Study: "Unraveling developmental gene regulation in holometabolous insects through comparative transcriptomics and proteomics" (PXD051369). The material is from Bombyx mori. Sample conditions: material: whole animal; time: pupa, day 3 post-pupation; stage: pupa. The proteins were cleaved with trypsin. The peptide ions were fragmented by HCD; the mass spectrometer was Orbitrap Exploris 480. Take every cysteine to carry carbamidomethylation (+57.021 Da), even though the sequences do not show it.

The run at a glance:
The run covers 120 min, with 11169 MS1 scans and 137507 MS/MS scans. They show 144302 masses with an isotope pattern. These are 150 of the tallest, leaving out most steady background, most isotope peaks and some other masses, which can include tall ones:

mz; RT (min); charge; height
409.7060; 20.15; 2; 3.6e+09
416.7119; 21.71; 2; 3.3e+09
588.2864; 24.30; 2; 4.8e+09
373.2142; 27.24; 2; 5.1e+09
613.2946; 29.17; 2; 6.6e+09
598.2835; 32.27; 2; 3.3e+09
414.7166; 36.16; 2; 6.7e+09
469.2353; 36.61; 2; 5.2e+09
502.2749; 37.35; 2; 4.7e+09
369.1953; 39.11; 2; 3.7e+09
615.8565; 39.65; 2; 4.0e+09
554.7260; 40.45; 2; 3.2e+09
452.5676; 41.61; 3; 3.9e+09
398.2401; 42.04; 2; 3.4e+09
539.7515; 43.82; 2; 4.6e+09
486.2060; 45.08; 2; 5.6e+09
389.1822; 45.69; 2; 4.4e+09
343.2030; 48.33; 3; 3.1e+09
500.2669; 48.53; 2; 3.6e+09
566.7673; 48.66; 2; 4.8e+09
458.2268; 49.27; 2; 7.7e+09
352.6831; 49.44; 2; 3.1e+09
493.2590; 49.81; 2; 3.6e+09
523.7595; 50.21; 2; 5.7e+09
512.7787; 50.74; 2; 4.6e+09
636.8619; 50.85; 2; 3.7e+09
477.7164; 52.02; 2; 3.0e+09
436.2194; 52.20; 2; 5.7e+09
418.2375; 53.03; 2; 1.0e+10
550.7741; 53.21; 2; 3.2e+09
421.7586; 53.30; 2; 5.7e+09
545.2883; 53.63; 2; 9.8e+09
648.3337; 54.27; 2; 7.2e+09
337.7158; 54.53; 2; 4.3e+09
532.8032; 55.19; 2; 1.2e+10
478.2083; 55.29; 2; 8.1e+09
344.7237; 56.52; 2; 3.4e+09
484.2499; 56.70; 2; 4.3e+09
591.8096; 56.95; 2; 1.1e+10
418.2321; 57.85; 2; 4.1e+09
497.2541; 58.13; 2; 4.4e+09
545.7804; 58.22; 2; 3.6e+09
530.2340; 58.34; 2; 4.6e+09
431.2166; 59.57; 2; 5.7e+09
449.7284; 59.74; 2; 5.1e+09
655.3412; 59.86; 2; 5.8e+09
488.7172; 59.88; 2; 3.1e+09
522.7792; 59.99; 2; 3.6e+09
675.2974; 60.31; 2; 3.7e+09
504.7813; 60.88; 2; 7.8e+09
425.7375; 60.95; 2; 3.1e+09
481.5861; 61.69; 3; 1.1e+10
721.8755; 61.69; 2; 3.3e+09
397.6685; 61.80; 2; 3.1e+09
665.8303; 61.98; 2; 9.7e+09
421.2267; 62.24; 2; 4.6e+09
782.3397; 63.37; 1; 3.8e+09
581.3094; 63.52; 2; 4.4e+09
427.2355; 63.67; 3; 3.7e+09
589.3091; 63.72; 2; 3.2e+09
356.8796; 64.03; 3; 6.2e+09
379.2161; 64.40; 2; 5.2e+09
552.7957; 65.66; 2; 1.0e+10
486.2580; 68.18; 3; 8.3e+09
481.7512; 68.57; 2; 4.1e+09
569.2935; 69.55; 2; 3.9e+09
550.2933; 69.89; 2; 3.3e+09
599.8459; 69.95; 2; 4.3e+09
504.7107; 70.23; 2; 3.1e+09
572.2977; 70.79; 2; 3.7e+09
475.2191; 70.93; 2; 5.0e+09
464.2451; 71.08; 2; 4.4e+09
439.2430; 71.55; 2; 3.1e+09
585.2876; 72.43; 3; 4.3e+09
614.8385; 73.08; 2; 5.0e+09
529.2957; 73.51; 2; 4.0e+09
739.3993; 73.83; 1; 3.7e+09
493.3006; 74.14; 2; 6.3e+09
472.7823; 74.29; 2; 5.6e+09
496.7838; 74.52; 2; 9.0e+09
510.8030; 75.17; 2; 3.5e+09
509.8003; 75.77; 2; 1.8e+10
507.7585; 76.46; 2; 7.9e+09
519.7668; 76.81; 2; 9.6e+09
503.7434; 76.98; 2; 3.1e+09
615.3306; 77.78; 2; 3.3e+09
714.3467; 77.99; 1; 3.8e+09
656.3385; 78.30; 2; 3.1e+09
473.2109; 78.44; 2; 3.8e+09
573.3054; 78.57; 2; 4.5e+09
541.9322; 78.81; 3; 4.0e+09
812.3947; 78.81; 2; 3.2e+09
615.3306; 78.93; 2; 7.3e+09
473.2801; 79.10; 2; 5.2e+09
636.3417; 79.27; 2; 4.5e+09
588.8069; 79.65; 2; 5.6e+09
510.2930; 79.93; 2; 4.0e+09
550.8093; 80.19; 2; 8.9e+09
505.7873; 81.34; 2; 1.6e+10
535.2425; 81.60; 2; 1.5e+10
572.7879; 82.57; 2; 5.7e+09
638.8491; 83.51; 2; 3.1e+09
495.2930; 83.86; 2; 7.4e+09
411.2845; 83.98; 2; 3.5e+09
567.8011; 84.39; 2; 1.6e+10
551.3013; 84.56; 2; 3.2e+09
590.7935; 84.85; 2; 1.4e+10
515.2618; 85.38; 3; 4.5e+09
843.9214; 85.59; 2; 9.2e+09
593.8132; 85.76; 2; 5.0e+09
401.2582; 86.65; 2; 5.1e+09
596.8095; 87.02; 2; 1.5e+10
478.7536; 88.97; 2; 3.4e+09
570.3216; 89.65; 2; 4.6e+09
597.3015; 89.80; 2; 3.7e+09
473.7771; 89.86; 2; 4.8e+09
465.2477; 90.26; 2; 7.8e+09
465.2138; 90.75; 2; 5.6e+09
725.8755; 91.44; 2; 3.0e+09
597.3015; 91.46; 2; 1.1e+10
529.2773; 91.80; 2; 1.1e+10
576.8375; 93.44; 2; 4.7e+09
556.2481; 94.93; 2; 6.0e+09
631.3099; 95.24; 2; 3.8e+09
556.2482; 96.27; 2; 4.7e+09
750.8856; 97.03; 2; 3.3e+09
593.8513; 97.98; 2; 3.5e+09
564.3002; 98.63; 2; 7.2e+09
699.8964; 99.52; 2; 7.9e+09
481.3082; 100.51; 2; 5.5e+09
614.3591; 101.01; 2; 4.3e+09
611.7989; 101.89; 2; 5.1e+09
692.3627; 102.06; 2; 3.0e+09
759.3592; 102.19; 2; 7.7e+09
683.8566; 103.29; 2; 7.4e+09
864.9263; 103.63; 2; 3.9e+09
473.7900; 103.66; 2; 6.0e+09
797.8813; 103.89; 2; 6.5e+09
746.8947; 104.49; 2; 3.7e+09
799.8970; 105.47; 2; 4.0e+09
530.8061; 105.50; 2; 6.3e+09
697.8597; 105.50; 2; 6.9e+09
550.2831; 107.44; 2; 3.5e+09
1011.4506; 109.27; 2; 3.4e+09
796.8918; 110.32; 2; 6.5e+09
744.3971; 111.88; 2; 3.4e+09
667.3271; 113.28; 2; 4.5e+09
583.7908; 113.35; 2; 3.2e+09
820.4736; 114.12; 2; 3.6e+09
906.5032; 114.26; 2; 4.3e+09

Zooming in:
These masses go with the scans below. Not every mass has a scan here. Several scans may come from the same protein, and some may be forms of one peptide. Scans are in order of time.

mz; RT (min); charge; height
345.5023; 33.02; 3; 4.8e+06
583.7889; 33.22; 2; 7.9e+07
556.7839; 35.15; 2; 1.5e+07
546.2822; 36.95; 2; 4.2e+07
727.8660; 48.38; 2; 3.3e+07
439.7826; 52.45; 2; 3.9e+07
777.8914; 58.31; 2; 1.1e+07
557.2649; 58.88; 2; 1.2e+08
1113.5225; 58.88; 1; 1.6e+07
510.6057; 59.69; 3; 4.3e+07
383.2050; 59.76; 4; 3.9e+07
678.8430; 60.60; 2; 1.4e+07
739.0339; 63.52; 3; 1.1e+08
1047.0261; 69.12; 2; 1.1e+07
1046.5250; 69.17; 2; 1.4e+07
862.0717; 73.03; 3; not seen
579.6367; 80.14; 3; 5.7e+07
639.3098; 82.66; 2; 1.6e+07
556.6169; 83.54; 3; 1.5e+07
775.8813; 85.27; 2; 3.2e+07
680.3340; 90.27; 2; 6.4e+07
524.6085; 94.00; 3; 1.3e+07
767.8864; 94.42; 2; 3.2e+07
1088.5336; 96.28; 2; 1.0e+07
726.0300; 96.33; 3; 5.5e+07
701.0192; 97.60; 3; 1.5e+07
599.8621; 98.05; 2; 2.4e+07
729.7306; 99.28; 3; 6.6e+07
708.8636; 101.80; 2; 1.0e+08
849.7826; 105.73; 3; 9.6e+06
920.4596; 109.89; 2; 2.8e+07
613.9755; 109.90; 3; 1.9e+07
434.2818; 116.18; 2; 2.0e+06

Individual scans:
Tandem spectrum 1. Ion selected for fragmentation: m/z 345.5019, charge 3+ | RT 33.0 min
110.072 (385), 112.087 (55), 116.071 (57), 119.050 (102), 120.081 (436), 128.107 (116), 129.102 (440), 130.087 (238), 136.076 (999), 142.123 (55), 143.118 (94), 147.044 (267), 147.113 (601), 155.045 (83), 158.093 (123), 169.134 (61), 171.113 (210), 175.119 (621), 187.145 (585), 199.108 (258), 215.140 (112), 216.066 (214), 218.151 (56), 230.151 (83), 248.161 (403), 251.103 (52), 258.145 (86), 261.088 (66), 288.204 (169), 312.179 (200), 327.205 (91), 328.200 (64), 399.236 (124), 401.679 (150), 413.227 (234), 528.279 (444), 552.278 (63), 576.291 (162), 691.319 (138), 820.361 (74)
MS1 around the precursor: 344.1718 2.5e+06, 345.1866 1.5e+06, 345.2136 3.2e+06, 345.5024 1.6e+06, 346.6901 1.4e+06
Peptide: TIEDYTHR
Certainty: 99%
Protein: Probable ATP-dependent RNA helicase DDX23 (101737477, A0A8R2AJZ7)
Peak annotations:
110.07  immonium H
112.09  immonium R-NH3
136.08  immonium Y
158.09  y1-NH3
175.12  y1
187.15  a2
215.14  b2
312.18  y2
401.68  y6-H2O++
413.23  y3
576.29  y4
691.32  y5
820.36  y6

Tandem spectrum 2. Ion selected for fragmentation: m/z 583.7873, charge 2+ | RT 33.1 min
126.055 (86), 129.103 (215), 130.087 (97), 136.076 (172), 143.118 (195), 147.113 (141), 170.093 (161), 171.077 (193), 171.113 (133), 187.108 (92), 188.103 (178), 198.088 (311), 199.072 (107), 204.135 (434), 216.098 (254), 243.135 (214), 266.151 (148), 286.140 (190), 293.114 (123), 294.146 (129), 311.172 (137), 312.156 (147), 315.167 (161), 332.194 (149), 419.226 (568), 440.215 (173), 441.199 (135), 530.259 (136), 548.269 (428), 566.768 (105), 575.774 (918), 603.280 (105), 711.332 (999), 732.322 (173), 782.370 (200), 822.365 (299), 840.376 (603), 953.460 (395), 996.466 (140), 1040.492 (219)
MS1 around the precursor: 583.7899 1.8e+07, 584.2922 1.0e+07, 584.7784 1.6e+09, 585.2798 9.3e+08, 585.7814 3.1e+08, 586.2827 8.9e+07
Peptide: VADVYQDQTK
Certainty: 99%
Protein: Alpha-1,4 glucan phosphorylase (100144545, B2CMB5)
Peak annotations:
129.10  y1-H2O
130.09  y1-NH3
136.08  immonium Y
143.12  a2
147.11  y1
171.11  b2
286.14  b3
530.26  b5-H2O
548.27  b5
782.37  y6
996.47  y8
Further peaks fit a co-eluting peptide: QSLEYESQGK (2+), giving y2 204.14, b2 216.10, y3 332.19, y4 419.23, y6 711.33, y7 840.38, y8 953.46, y9 1040.49

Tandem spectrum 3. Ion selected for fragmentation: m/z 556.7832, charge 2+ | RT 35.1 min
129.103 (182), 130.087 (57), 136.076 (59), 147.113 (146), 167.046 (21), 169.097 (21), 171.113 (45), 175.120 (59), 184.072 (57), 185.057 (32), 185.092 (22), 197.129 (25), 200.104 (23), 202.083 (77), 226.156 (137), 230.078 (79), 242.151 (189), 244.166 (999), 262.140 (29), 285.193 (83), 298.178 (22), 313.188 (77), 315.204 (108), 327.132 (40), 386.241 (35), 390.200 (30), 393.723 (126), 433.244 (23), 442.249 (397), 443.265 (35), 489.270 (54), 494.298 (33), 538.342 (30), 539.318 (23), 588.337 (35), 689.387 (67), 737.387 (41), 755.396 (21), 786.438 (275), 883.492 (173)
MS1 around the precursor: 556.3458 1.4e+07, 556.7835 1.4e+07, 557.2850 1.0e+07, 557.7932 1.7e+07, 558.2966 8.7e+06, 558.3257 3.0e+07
Peptide: NDPPTVVQDK
Certainty: 99%
Protein: TOM1-like protein 2 (A0A8R2HSH0)
Peak annotations:
129.10  y1-H2O
130.09  y1-NH3
147.11  y1
202.08  a2
230.08  b2
262.14  y2
298.18  PTV internal
327.13  b3
390.20  y3
393.72  y7++
433.24  y8-H2O++
442.25  y8++
489.27  y4
494.30  PPTVV internal
588.34  y5
689.39  y6
786.44  y7
883.49  y8

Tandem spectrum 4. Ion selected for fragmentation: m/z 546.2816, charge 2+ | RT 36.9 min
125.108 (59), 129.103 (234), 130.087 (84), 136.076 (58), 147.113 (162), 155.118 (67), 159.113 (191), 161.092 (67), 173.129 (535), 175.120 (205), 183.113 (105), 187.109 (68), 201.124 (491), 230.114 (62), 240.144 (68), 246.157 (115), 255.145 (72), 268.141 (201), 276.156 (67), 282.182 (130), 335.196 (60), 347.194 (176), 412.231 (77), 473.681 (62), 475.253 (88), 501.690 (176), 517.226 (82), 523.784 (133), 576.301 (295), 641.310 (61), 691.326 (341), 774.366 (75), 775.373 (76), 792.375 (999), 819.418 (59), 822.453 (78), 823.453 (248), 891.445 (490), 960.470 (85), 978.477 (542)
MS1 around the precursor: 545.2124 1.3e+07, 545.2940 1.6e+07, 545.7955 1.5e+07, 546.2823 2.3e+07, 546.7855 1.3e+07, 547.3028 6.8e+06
Peptide: LSVTDTQAEK
Certainty: 99%
Protein: TOM1-like protein 2 (A0A8R2HSH0)
Peak annotations:
129.10  y1-H2O
130.09  y1-NH3
147.11  y1
159.11  SV-CO internal
173.13  a2
183.11  b2-H2O
187.11  SV internal
201.12  b2
230.11  TQ internal
276.16  y2
282.18  b3-H2O
347.19  y3
475.25  y4
576.30  y5
691.33  y6
774.37  y7-H2O
792.38  y7
891.45  y8
960.47  y9-H2O
978.48  y9

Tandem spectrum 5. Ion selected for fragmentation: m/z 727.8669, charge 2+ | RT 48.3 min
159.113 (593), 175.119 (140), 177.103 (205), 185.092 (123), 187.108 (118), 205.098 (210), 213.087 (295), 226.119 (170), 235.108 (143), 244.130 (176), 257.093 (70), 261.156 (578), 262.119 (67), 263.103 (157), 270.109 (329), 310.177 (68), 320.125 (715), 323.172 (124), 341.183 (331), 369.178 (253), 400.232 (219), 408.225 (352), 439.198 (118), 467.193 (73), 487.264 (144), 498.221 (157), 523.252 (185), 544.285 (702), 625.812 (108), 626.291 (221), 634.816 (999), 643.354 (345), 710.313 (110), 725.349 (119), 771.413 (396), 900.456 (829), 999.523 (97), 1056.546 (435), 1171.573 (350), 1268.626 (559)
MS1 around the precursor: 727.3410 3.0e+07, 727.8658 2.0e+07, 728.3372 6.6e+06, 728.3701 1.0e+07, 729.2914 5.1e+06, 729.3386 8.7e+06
Peptide: SVPDGVEQVGSPQR
Certainty: 99%
Protein: TOM1-like protein 2 (A0A8R2HSH0)
Peak annotations:
159.11  a2
175.12  y1
185.09  SP internal
187.11  b2
213.09  PD internal
226.12  PQ internal
244.13  VGS internal
270.11  PDG internal
341.18  VGSP internal
369.18  VPDG internal
400.23  y3
487.26  y4
498.22  PDGVE internal
544.29  y5
625.81  y12-H2O++
634.82  y12++
643.35  y6
771.41  y7
900.46  y8
999.52  y9
1056.55  y10
1171.57  y11
1268.63  y12

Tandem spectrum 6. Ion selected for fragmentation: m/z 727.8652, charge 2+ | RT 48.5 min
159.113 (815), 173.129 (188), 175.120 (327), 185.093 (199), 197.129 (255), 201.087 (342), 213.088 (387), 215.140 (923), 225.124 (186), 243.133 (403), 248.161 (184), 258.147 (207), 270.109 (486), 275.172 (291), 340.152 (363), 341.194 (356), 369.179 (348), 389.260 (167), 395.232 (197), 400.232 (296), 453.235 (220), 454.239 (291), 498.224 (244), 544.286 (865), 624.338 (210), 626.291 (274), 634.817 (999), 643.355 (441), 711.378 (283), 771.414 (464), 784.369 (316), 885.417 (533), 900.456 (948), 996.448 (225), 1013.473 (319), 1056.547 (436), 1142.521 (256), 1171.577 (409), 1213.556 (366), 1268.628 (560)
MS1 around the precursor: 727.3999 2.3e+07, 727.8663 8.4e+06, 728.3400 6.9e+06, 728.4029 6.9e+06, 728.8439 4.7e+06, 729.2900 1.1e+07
The same precursor as scan 5 and at about the same time. The peaks in common include scan 5's y5, y6, y7, y8, y10, y11, y12 and y12++.
Peptide: SVPDGVEQVGSPQR
Certainty: 99%
Protein: TOM1-like protein 2 (A0A8R2HSH0)
Peak annotations:
159.11  a2
175.12  y1
185.09  SP internal
197.13  VP internal
213.09  PD internal
270.11  PDG internal
369.18  VPDG internal
400.23  y3
498.22  PDGVE internal
544.29  y5
634.82  y12++
643.36  y6
771.41  y7
900.46  y8
1056.55  y10
1171.58  y11
1268.63  y12

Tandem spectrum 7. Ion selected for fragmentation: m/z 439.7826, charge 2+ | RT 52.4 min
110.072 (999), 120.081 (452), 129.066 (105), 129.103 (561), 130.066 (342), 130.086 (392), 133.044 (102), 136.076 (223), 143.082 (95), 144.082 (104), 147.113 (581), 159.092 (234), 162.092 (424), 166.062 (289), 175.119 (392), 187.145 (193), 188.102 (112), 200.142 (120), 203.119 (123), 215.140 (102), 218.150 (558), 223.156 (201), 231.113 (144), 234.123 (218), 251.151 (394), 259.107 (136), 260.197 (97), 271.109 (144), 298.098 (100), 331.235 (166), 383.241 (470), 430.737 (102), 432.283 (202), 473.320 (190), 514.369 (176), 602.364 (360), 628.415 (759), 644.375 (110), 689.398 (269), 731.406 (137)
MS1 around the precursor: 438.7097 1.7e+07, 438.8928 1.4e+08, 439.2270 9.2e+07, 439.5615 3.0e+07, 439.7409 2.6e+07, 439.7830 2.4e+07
Peptide: LHNLLLR
Certainty: 75%
Protein: TOM1-like protein 2 (A0A8R2HSH0), if the peptide is right
Peak annotations:
110.07  immonium H
175.12  y1
223.16  a2
251.15  b2
383.24  y6++
514.37  y4
628.42  y5

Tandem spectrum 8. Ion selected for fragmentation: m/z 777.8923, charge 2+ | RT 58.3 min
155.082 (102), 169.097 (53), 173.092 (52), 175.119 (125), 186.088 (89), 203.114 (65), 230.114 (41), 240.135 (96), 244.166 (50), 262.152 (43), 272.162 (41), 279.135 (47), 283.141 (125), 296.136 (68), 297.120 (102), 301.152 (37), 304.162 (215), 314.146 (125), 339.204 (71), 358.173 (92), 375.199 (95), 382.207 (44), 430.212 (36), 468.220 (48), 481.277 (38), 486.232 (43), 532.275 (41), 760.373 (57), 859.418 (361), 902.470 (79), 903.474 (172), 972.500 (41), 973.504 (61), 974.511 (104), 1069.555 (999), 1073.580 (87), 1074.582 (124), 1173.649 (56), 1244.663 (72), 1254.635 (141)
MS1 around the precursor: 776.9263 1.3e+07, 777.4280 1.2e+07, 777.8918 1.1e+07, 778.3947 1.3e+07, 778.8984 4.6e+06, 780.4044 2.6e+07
Peptide: ATQGQPLPTEIDER
Certainty: 99%
Protein: TOM1-like protein 2 (A0A8R2HSH0)
Peak annotations:
155.08  b2-H2O
173.09  b2
175.12  y1
186.09  QG internal
230.11  TQ internal
283.14  b3-H2O
301.15  b3
304.16  y2
314.15  QGQ internal
339.20  QPL internal
358.17  b4
430.21  y7++
468.22  b5-H2O
486.23  b5
532.28  y4
859.42  y7
972.50  y8
1069.56  y9
1254.64  y11

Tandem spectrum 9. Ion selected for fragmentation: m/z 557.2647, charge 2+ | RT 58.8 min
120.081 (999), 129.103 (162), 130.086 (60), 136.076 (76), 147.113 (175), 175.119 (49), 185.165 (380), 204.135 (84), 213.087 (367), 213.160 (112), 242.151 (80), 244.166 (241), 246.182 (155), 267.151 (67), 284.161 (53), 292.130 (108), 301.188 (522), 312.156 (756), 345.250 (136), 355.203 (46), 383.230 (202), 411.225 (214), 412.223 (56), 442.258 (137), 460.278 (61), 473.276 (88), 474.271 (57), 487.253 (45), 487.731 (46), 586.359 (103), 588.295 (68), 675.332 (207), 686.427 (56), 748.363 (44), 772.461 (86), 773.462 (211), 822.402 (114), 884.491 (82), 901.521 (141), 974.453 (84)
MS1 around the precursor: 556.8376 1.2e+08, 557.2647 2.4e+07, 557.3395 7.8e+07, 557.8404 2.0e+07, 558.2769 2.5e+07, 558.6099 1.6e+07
Peptide: SGFFSTGEPGK
Certainty: 99%
Protein: Alpha-1,4 glucan phosphorylase (100144545, B2CMB5)
Peak annotations:
120.08  immonium F
129.10  y1-H2O
130.09  y1-NH3
147.11  y1
204.14  y2
284.16  y3-NH3
292.13  b3
301.19  y3
412.22  y4-H2O
487.25  y5
588.30  y6
675.33  y7
822.40  y8

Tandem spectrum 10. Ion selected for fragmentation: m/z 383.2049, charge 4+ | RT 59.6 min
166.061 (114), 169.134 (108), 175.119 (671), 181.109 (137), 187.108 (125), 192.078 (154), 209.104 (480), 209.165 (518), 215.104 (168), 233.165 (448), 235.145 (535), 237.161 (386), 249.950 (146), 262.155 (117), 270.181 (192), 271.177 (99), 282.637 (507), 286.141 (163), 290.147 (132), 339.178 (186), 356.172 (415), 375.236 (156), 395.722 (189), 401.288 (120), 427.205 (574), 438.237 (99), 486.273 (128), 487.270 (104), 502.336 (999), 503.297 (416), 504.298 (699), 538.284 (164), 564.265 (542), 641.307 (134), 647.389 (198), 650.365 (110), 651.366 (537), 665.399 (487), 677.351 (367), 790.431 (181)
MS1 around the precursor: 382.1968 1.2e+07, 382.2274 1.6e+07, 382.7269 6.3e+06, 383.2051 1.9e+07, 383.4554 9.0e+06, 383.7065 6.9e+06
Peptide: FAHVADVLLHHDR
Certainty: 99%
Protein: Alpha-1,4 glucan phosphorylase (100144545, B2CMB5)
Peak annotations:
175.12  y1
282.64  y4++
286.14  VAD internal
290.15  y2
339.18  y5++
356.17  b3
395.72  y6++
427.21  y3
538.28  y9++
564.27  y4
641.31  b6
677.35  y5
790.43  y6

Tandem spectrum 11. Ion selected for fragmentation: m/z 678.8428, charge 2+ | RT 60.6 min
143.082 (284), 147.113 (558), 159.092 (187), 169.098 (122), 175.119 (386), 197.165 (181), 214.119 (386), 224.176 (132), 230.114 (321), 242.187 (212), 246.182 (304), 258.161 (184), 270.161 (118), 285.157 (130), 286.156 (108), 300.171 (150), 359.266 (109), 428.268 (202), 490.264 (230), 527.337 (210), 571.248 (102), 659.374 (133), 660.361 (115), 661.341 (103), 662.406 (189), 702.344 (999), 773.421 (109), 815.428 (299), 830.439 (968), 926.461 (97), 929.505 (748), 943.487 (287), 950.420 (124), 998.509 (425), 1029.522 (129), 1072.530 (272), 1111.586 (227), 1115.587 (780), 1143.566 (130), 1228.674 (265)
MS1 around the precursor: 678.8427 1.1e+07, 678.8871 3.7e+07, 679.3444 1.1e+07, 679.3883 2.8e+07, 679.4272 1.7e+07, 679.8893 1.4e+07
Peptide: AAAAEQLPDISDR
Certainty: 99%
Protein: TOM1-like protein 2 (A0A8R2HSH0)
Peak annotations:
143.08  b2
175.12  y1
214.12  b3
285.16  b4
490.26  y4
702.34  y6
815.43  y7
926.46  y8-NH3
943.49  y8
1072.53  y9
1143.57  y10

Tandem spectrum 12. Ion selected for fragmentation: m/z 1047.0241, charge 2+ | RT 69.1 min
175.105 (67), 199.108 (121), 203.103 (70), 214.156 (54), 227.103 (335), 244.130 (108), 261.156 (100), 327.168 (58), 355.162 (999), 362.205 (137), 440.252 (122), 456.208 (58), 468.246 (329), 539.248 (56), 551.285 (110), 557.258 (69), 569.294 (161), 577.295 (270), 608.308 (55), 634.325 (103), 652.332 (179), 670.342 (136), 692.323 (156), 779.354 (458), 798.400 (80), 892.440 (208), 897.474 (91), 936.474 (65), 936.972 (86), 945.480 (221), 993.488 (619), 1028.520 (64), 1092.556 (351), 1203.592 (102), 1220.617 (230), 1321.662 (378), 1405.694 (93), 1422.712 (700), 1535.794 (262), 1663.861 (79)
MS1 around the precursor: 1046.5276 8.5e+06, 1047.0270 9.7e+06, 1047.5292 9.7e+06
Peptide: TTPEQITTQVTLSDSQTNK at M+1
Certainty: 99%
Protein: TOM1-like protein 2 (A0A8R2HSH0)
Peak annotations:
199.11  TP internal
203.10  b2
227.10  PE internal
244.13  y2-NH3
261.16  y2
355.16  PEQ internal
362.21  y3
456.21  TPEQ internal
468.25  PEQI internal
539.25  b5-H2O
557.26  b5
569.29  PEQIT internal
577.30  y5
652.33  b6-H2O
670.34  b6
692.32  y6
779.35  y7
892.44  y8
936.47  y17-H2O++
936.97  y17-NH3++
945.48  y17++
993.49  y9
1092.56  y10
1203.59  y11-NH3
1220.62  y11
1321.66  y12
1405.69  y13-NH3
1422.71  y13
1535.79  y14
1663.86  y15

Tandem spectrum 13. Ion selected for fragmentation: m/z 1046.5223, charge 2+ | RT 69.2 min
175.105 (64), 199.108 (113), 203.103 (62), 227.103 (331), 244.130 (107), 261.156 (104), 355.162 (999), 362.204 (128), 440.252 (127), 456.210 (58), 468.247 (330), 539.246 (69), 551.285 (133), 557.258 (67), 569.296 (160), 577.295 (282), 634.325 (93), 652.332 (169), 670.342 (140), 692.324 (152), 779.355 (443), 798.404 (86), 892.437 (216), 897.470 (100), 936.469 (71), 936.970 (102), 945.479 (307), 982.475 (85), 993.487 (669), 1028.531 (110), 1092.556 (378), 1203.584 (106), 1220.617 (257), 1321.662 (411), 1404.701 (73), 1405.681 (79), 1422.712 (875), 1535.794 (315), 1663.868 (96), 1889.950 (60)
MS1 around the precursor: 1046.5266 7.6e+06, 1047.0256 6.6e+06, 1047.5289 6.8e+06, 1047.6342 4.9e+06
Peptide: TTPEQITTQVTLSDSQTNK
Certainty: 99%
Protein: TOM1-like protein 2 (A0A8R2HSH0)
Peak annotations:
175.11  a2
199.11  TP internal
203.10  b2
227.10  PE internal
244.13  y2-NH3
261.16  y2
355.16  PEQ internal
362.20  y3
456.21  TPEQ internal
468.25  PEQI internal
539.25  b5-H2O
557.26  b5
569.30  PEQIT internal
577.30  y5
652.33  b6-H2O
670.34  b6
692.32  y6
779.36  y7
892.44  y8
936.47  y17-H2O++
936.97  y17-NH3++
945.48  y17++
993.49  y9
1092.56  y10
1203.58  y11-NH3
1220.62  y11
1321.66  y12
1404.70  y13-H2O
1405.68  y13-NH3
1422.71  y13
1535.79  y14
1663.87  y15
1889.95  y17

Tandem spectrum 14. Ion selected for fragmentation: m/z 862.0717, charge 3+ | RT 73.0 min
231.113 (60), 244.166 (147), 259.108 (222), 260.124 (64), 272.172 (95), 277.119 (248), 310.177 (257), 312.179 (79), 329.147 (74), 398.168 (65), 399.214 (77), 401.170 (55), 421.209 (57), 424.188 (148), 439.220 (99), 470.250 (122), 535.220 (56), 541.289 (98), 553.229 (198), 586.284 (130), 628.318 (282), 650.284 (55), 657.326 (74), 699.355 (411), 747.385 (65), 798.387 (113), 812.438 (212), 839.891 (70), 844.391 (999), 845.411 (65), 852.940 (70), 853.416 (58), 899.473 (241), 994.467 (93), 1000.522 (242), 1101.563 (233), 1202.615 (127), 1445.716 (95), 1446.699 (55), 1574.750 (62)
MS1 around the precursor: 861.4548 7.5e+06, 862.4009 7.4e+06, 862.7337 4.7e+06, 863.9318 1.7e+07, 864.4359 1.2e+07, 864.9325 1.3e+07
Peptide: TGTSSYADNLEDQTTTSLASAASHR
Certainty: 90%
Protein: TOM1-like protein 2 (A0A8R2HSH0)
Peak annotations:
260.12  b3
312.18  y2
329.15  b4-H2O
399.21  y3
470.25  y4
541.29  y5
628.32  y6
650.28  b7-H2O
657.33  y13-NH3++
699.36  y7
812.44  y8
899.47  y9
994.47  y19++
1000.52  y10
1101.56  y11
1202.62  y12
1445.72  y14
1574.75  y15

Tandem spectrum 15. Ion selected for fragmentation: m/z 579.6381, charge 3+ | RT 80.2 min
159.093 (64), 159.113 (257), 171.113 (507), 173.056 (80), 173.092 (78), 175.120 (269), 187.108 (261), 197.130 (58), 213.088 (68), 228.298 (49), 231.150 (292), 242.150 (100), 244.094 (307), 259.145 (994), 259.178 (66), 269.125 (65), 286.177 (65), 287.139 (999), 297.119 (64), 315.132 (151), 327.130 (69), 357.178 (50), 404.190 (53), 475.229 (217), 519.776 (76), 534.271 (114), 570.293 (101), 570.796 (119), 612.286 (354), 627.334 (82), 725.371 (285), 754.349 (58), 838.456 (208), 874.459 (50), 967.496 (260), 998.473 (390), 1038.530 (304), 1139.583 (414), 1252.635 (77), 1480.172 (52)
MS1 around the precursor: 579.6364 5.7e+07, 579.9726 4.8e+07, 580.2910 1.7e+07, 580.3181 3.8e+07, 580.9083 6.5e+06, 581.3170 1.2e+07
Peptide: VAADGALTAELLHANDR
Certainty: 99%
Protein: TOM1-like protein 2 (A0A8R2HSH0)
Peak annotations:
171.11  b2
175.12  y1
242.15  b3
244.09  ADG internal
286.18  ALT internal
315.13  AADG internal
357.18  b4
404.19  y3
475.23  y4
519.78  y9++
570.29  y10++
570.80  y10++ isotope
612.29  y5
725.37  y6
838.46  y7
967.50  y8
1038.53  y9
1139.58  y10

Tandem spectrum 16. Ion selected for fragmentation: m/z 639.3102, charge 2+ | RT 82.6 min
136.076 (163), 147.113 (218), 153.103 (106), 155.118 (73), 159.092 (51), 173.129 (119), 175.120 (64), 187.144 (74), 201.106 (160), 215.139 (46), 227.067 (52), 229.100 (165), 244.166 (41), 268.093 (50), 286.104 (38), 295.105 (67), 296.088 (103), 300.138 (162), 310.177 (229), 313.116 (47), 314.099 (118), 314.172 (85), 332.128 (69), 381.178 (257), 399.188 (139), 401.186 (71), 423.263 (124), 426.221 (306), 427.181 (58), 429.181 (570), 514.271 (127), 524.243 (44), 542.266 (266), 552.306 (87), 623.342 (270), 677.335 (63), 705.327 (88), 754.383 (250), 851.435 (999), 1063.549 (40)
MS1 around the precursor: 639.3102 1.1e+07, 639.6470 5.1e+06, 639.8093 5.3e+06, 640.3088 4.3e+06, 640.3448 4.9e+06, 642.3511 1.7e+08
Peptide: unknown

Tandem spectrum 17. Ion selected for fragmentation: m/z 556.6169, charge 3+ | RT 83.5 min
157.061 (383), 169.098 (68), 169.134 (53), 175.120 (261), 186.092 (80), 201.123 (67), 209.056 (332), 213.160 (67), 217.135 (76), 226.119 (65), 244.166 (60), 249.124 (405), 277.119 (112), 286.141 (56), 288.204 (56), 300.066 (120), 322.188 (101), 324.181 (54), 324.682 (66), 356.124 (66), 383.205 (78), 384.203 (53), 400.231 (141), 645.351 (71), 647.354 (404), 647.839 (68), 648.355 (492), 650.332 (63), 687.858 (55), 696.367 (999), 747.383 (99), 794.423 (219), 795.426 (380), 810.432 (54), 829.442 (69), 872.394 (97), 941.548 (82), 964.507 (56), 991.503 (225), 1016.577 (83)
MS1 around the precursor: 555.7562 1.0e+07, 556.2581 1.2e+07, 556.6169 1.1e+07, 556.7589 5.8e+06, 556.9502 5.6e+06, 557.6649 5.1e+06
Peptide: FEPFRPFPSYPQR
Certainty: 99%
Protein: Uncharacterized protein (A0A8R2AS13)
Peak annotations:
175.12  y1
249.12  a2
277.12  b2
383.21  y3-NH3
400.23  y3
645.35  PFRPF internal
647.84  y10++
650.33  y5
687.86  y11-NH3++
696.37  y11++
747.38  y6
991.50  y8

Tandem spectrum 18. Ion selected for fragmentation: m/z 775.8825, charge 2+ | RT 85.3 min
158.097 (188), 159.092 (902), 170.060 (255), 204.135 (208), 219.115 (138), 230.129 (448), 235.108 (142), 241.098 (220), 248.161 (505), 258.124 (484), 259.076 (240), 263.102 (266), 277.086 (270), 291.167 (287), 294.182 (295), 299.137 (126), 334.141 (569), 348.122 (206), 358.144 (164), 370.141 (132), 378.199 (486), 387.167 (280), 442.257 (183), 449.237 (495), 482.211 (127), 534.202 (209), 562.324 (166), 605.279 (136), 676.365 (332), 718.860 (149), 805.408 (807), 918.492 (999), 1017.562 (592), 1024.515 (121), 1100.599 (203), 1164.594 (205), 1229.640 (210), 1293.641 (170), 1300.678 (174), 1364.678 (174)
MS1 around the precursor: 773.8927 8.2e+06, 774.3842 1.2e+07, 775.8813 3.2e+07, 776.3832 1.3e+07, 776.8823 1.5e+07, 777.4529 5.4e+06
Peptide: WAEM(+15.99)VIENIASSGK
Certainty: 99%
Protein: Alpha-1,4 glucan phosphorylase (100144545, B2CMB5)
Peak annotations:
159.09  immonium W
204.14  y2
230.13  a2
258.12  b2
259.08  EM(+15.99)-H2O internal
277.09  EM(+15.99) internal
291.17  y3
348.12  AEM(+15.99) internal
378.20  y4
387.17  b3
449.24  y5
534.20  b4
562.32  y6
676.37  y7
805.41  y8
918.49  y9
1017.56  y10
1100.60  y11-CH4SO
1164.59  y11
1229.64  y12-CH4SO
1293.64  y12
1300.68  y13-CH4SO
1364.68  y13

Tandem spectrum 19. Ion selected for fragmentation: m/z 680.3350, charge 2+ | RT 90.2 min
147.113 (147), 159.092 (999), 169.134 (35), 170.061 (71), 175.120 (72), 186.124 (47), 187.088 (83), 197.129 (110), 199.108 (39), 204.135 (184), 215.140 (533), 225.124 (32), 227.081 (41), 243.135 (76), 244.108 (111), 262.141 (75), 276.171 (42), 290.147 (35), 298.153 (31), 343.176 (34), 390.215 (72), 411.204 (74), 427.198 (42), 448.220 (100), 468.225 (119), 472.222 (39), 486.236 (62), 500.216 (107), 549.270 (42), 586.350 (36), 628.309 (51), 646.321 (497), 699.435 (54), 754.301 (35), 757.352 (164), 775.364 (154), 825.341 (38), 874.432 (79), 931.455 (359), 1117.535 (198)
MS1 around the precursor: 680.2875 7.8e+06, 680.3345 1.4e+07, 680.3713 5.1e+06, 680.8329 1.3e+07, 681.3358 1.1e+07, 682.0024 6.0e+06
Peptide: EIWGVEPTWDK
Certainty: 99%
Protein: Alpha-1,4 glucan phosphorylase (100144545, B2CMB5)
Peak annotations:
147.11  y1
159.09  immonium W
199.11  PT internal
215.14  a2
225.12  b2-H2O
243.14  b2
244.11  WG internal
262.14  y2
343.18  WGV internal
411.20  b3-H2O
448.22  y3
468.23  b4-H2O
472.22  WGVE internal
486.24  b4
500.22  PTWD internal
549.27  y4
628.31  y5-H2O
646.32  y5
757.35  y6-H2O
775.36  y6
874.43  y7
931.46  y8
1117.54  y9

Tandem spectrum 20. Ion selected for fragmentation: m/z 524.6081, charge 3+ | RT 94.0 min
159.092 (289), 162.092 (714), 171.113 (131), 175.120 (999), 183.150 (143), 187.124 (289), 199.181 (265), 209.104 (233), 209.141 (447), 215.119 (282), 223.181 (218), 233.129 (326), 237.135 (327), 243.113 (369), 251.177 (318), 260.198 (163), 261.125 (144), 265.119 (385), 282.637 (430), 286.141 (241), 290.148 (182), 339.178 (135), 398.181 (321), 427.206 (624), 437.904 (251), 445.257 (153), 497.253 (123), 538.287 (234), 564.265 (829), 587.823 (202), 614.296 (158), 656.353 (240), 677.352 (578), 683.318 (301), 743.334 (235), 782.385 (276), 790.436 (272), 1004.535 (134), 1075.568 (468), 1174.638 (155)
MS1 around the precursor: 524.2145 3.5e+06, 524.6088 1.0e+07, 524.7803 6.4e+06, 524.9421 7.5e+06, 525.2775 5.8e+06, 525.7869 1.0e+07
Relative to scan 10, the neutral mass is about 42.01 Da heavier. Shared peaks include scan 10's y2, y3, y4, y4++, y5, y5++, y6 and y9++. Shifted by that mass: scan 10's b3 to 398.18, b6 to 683.32.
Peptide: (+42.01)-FAHVADVLLHHDR
Certainty: 85%
Protein: Alpha-1,4 glucan phosphorylase (100144545, B2CMB5)
Peak annotations:
162.09  a1
171.11  VA internal
175.12  y1
209.10  AH internal
209.14  HV-CO internal
233.13  a2
237.14  HV internal
243.11  b2-H2O
261.13  b2
282.64  y4++
286.14  VAD internal
290.15  y2
339.18  y5++
398.18  b3
427.21  y3
437.90  y11+++
445.26  y7++
497.25  b4
538.29  y9++
564.27  y4
587.82  y10++
656.35  y11++
677.35  y5
683.32  b6
782.39  b7
790.44  y6
1004.54  y8
1075.57  y9
1174.64  y10

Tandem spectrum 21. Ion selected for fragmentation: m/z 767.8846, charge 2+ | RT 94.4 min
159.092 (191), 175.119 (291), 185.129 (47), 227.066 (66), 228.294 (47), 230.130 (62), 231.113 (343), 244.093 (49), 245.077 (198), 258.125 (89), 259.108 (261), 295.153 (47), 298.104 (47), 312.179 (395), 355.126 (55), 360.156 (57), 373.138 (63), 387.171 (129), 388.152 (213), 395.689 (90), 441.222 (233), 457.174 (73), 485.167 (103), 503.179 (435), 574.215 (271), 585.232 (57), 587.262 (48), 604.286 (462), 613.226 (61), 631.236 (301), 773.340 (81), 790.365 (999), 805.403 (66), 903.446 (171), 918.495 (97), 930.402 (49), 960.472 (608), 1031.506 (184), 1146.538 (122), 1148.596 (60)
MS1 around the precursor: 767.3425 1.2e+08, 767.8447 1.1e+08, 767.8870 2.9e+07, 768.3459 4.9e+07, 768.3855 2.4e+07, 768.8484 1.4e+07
Against scan 18, the neutral mass is about 16.00 Da lighter. Recurring here: scan 18's b2, b3, y8 and y9. Shifted by that mass: that scan's y11 to 1148.60.
Peptide: WAEMVIENIASSGK
Certainty: 90%
Protein: Alpha-1,4 glucan phosphorylase (100144545, B2CMB5)
Peak annotations:
159.09  immonium W
230.13  a2
258.13  b2
387.17  b3
805.40  y8
918.50  y9
1148.60  y11

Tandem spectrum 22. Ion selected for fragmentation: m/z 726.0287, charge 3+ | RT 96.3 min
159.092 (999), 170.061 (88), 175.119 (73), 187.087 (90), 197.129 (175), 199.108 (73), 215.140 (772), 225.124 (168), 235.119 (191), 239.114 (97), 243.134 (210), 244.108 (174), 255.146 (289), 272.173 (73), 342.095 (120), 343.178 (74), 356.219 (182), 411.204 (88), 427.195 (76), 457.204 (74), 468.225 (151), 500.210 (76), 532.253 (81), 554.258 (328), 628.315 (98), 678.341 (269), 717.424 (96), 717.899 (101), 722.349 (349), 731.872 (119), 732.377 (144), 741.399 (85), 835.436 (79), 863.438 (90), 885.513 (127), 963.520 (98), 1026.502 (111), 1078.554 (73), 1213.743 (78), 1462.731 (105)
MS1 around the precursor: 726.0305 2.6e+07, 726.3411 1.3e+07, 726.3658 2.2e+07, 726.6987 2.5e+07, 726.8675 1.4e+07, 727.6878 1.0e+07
Relative to scan 19, the neutral mass is about 816.41 Da heavier. Recurring here: scan 19's b2. Moved by the same mass: that scan's y1 to 963.52 (y9 here), y2 to 1078.55 (y10 here), y5 to 1462.73 (y13 here).
Peptide: EIWGVEPTWDKLPAPHETA
Certainty: 90%
Protein: Alpha-1,4 glucan phosphorylase (100144545, B2CMB5)
Peak annotations:
159.09  immonium W
199.11  PT internal
215.14  a2
225.12  b2-H2O
235.12  PH internal
243.13  b2
244.11  WG internal
343.18  WGV internal
411.20  b3-H2O
457.20  y4
468.23  b4-H2O
532.25  PAPHE internal
554.26  y5
628.32  PTWDK internal
722.35  y7
731.87  y13++
732.38  y13++ isotope
741.40  PTWDKL internal
835.44  y8
963.52  y9
1078.55  y10
1462.73  y13

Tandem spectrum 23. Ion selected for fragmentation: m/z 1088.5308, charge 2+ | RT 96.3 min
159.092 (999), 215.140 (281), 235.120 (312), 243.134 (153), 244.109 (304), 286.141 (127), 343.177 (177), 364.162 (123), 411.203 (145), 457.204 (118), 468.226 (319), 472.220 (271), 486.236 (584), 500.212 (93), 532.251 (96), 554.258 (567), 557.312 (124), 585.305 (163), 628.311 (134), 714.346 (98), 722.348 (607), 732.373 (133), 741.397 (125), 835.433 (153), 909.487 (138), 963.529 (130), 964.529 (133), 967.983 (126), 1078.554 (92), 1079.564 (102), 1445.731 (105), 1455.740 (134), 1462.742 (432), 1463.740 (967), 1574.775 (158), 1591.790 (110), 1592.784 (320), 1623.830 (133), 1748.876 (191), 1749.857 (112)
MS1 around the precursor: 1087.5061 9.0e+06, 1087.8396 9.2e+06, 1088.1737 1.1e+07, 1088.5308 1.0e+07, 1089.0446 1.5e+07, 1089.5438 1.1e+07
Same neutral mass as scan 22, at another charge and at about the same time. Shared peaks include that scan's b2, y4, y5, y7, y8, y9, y10 and y13.
Peptide: EIWGVEPTWDKLPAPHETA
Certainty: 90%
Protein: Alpha-1,4 glucan phosphorylase (100144545, B2CMB5)
Peak annotations:
159.09  immonium W
215.14  a2
235.12  PH internal
243.13  b2
244.11  WG internal
286.14  GVE internal
343.18  WGV internal
364.16  PHE internal
411.20  b3-H2O
457.20  y4
468.23  b4-H2O
472.22  WGVE internal
486.24  b4
500.21  PTWD internal
532.25  PAPHE internal
554.26  y5
557.31  a5
585.31  b5
628.31  PTWDK internal
714.35  b6
722.35  y7
741.40  PTWDKL internal
835.43  y8
963.53  y9
964.53  y9 isotope
1078.55  y10
1079.56  y10 isotope
1462.74  y13
1591.79  y14

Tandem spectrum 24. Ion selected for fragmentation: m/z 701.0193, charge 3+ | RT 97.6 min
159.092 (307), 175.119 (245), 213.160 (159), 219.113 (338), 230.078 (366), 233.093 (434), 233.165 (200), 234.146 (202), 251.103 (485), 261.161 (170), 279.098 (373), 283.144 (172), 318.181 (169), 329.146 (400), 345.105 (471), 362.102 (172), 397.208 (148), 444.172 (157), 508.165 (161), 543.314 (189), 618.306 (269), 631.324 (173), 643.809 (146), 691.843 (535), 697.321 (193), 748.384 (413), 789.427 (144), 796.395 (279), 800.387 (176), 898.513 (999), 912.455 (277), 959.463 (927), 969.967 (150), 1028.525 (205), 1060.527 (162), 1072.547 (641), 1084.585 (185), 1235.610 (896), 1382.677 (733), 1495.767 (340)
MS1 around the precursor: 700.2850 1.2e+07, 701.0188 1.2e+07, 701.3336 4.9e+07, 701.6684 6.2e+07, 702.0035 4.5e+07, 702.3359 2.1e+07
Peptide: KQEDDALIDLSDDVPDIAK at M+1
Certainty: 60%
Protein: TOM1-like protein 2 (A0A8R2HSH0), if the peptide is right
Peak annotations:
543.31  y5
800.39  b7
959.46  y9
1072.55  y10

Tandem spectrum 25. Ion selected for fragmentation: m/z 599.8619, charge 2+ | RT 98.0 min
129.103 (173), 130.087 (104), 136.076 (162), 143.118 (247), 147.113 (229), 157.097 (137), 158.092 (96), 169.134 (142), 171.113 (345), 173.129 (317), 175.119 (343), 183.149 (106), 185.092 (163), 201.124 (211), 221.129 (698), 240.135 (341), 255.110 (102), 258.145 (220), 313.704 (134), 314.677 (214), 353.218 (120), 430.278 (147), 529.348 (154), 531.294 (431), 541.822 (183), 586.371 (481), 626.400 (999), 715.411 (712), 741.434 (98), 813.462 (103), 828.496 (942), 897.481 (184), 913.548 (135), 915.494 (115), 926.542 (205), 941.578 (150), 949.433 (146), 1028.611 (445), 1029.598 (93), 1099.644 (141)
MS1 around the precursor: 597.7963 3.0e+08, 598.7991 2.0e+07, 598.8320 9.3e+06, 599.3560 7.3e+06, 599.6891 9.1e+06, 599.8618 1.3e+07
Peptide: VASILEGLQIR
Certainty: 99%
Protein: 2-oxo-4-hydroxy-4-carboxy-5-ureidoimidazoline decarboxylase (A0A8R1WI99)
Peak annotations:
143.12  a2
158.09  y1-NH3
171.11  b2
173.13  SI-CO internal
175.12  y1
201.12  SI internal
240.14  b3-H2O
258.15  b3
353.22  b4-H2O
529.35  y4
586.37  y5
715.41  y6
828.50  y7
941.58  y8
1028.61  y9
1099.64  y10
Further peaks fit a co-eluting peptide: AAPPPPAAPISSIPVAAIR (3+), giving y4 430.28, b6 531.29, y6 626.40, y9 913.55

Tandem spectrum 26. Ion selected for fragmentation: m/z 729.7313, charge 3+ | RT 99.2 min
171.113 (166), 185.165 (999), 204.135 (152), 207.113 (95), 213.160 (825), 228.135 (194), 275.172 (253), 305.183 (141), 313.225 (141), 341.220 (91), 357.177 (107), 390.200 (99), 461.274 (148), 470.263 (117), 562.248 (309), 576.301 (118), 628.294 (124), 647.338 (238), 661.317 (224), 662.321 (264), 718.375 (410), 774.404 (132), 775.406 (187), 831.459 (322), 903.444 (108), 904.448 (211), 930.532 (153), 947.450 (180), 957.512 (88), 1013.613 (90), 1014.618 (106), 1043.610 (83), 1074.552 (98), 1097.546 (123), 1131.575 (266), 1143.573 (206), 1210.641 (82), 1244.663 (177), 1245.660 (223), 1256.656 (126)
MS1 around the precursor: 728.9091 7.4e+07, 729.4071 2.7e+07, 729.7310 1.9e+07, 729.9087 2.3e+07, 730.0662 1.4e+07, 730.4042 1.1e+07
Peptide: not identified
A peptide near this m/z would explain some peaks: AVEQEFKDPVLVLAADGVGTK (3+), giving b2 171.11, y3 305.18, y5 461.27, y6 576.30, y7 647.34, y8 718.38, y9 831.46, y10 930.53, b8 947.45, y11 1043.61, b10 1143.57, b11 1256.66

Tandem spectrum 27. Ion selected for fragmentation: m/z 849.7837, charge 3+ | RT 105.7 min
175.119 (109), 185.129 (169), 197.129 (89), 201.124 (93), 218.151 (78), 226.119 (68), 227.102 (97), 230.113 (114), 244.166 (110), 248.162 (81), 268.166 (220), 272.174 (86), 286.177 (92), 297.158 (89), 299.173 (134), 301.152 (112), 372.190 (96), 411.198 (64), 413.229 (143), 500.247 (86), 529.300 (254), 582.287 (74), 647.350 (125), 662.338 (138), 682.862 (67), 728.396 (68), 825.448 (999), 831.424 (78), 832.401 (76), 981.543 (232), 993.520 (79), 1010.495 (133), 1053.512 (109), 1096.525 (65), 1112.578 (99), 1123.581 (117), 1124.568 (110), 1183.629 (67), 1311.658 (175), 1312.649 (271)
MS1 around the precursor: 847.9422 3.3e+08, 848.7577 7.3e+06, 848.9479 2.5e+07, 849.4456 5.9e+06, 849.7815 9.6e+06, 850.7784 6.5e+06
Peptide: SAAAAGAGPTPSAILGAAMGVPGAAPTSPK
Certainty: 90%
Protein: TOM1-like protein 2 (A0A8R2HSH0)
Peak annotations:
185.13  AI internal
197.13  VP internal
226.12  AGP internal
230.11  b3
244.17  y2
297.16  PGAA internal
301.15  b4
372.19  b5
411.20  b6-H2O
413.23  y9++
500.25  b7
529.30  y5
728.40  y8
825.45  y9
981.54  y11
1010.50  b13
1112.58  y12
1123.58  b14
1183.63  y13
1311.66  y15

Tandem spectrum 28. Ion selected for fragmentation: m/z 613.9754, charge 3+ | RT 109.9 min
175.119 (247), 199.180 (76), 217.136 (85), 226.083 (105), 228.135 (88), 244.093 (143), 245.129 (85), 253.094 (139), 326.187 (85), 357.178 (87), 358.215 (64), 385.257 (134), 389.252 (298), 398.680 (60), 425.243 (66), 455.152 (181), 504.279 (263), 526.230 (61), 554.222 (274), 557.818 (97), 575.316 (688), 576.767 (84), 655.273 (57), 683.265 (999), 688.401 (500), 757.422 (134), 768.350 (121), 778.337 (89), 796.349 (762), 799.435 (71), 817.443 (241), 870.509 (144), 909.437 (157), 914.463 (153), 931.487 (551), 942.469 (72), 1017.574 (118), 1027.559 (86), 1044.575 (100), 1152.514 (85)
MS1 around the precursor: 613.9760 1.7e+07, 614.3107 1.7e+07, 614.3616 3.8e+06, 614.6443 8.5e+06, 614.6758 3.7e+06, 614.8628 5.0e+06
Peptide: HDSDVELLNELADTLR
Certainty: 99%
Protein: TOM1-like protein 2 (A0A8R2HSH0)
Peak annotations:
175.12  y1
226.08  NE-H2O internal
228.14  LN internal
244.09  NE internal
253.09  b2
357.18  LNE internal
389.25  y3
398.68  b7++
455.15  b4
504.28  y4
526.23  a5
554.22  b5
575.32  y5
576.77  b10++
655.27  a6
683.27  b6
688.40  y6
768.35  b14-NH3++
778.34  b7-H2O
796.35  b7
799.44  y7-H2O
817.44  y7
909.44  b8
914.46  y8-NH3
931.49  y8
1044.58  y9
1152.51  b10

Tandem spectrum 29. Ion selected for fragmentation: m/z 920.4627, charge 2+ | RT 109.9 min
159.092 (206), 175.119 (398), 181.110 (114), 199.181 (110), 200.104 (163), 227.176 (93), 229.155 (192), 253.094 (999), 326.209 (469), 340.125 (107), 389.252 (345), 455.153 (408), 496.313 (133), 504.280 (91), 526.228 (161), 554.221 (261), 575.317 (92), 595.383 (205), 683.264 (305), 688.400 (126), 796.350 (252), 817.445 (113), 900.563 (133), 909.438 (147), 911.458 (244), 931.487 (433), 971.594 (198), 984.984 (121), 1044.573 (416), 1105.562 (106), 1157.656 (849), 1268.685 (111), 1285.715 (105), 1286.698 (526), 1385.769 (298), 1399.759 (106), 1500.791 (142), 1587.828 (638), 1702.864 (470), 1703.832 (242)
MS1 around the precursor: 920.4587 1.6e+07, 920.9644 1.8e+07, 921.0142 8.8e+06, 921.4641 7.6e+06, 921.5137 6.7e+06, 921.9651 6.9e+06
Same neutral mass as scan 28, in a different charge state and at about the same time. The peaks in common include scan 28's y1, y3, y4, y5, y6, y7, y8 and y9.
Peptide: HDSDVELLNELADTLR
Certainty: 99%
Protein: TOM1-like protein 2 (A0A8R2HSH0)
Peak annotations:
175.12  y1
199.18  LL-CO internal
227.18  LL internal
253.09  b2
340.13  b3
389.25  y3
455.15  b4
504.28  y4
526.23  a5
554.22  b5
575.32  y5
683.26  b6
688.40  y6
796.35  b7
817.45  y7
909.44  b8
911.46  p-H2O++
931.49  y8
1044.57  y9
1157.66  y10
1268.69  y11-H2O
1286.70  y11
1385.77  y12
1500.79  y13
1587.83  y14
1702.86  y15

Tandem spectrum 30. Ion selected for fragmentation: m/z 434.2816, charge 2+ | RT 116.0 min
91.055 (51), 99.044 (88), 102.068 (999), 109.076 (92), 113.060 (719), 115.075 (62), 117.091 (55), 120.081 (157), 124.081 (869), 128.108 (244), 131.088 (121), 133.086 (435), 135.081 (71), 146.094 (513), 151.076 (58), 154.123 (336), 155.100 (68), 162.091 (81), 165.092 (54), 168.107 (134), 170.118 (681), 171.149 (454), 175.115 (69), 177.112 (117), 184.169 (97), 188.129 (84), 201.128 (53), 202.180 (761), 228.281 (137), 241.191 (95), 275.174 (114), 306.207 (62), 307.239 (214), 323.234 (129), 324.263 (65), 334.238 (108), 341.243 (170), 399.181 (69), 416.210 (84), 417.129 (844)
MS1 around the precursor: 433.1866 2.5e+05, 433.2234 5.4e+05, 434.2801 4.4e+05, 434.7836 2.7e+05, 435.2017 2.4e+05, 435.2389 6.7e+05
Peptide: none found

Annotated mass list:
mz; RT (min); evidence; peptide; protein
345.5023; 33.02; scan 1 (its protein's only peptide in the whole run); TIEDYTHR; Probable ATP-dependent RNA helicase DDX23 (A0A8R2AJZ7) (rests on one peptide)
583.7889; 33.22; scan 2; VADVYQDQTK; Alpha-1,4 glucan phosphorylase (B2CMB5)
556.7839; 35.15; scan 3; NDPPTVVQDK; TOM1-like protein 2 (A0A8R2HSH0)
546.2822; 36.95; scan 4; LSVTDTQAEK; TOM1-like protein 2 (A0A8R2HSH0)
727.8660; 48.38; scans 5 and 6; SVPDGVEQVGSPQR; TOM1-like protein 2 (A0A8R2HSH0)
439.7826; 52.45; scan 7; LHNLLLR (uncertain); TOM1-like protein 2 (A0A8R2HSH0), if the peptide is right
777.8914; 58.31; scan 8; ATQGQPLPTEIDER; TOM1-like protein 2 (A0A8R2HSH0)
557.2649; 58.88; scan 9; SGFFSTGEPGK; Alpha-1,4 glucan phosphorylase (B2CMB5)
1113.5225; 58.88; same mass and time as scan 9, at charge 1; SGFFSTGEPGK; Alpha-1,4 glucan phosphorylase (B2CMB5)
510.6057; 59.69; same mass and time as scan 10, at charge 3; FAHVADVLLHHDR; Alpha-1,4 glucan phosphorylase (B2CMB5)
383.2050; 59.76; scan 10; FAHVADVLLHHDR; Alpha-1,4 glucan phosphorylase (B2CMB5)
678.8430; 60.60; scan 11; AAAAEQLPDISDR; TOM1-like protein 2 (A0A8R2HSH0)
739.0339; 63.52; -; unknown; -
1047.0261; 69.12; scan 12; TTPEQITTQVTLSDSQTNK at M+1; TOM1-like protein 2 (A0A8R2HSH0)
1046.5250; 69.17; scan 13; TTPEQITTQVTLSDSQTNK; TOM1-like protein 2 (A0A8R2HSH0)
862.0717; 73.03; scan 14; TGTSSYADNLEDQTTTSLASAASHR; TOM1-like protein 2 (A0A8R2HSH0)
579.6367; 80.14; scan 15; VAADGALTAELLHANDR; TOM1-like protein 2 (A0A8R2HSH0)
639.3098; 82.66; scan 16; unknown; -
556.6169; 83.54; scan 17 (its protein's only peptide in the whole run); FEPFRPFPSYPQR; Uncharacterized protein (A0A8R2AS13) (rests on one peptide)
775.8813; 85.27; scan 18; WAEM(+15.99)VIENIASSGK; Alpha-1,4 glucan phosphorylase (B2CMB5)
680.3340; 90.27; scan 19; EIWGVEPTWDK; Alpha-1,4 glucan phosphorylase (B2CMB5)
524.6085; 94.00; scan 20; (+42.01)-FAHVADVLLHHDR; Alpha-1,4 glucan phosphorylase (B2CMB5)
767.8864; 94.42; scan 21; WAEMVIENIASSGK; Alpha-1,4 glucan phosphorylase (B2CMB5)
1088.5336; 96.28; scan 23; EIWGVEPTWDKLPAPHETA; Alpha-1,4 glucan phosphorylase (B2CMB5)
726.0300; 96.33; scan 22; EIWGVEPTWDKLPAPHETA; Alpha-1,4 glucan phosphorylase (B2CMB5)
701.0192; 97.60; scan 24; KQEDDALIDLSDDVPDIAK at M+1 (uncertain); TOM1-like protein 2 (A0A8R2HSH0), if the peptide is right
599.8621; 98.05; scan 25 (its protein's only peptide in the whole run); VASILEGLQIR; 2-oxo-4-hydroxy-4-carboxy-5-ureidoimidazoline decarboxylase (A0A8R1WI99) (rests on one peptide)
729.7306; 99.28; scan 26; unknown; -
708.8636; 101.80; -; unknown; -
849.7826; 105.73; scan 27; SAAAAGAGPTPSAILGAAMGVPGAAPTSPK; TOM1-like protein 2 (A0A8R2HSH0)
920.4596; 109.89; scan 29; HDSDVELLNELADTLR; TOM1-like protein 2 (A0A8R2HSH0)
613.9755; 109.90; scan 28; HDSDVELLNELADTLR; TOM1-like protein 2 (A0A8R2HSH0)
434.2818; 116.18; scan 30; unknown; -

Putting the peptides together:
- Scans 2, 9, 10, 18, 19, 20, 21, 22 and 23: 6 peptides of Alpha-1,4 glucan phosphorylase (100144545, B2CMB5). These scans cover residues 747-770, 787-810 and 823-841 of its 841 residues.
- Scans 3, 4, 5, 6, 8, 11, 12, 13, 14, 15, 27, 28 and 29: 10 peptides of TOM1-like protein 2 (A0A8R2HSH0). These scans cover residues 109-118, 170-183, 194-212, 243-258, 271-287, 303-332, 352-361, 386-424 and 460-472 of its 490 residues. Scans 7 and 24 may belong here too.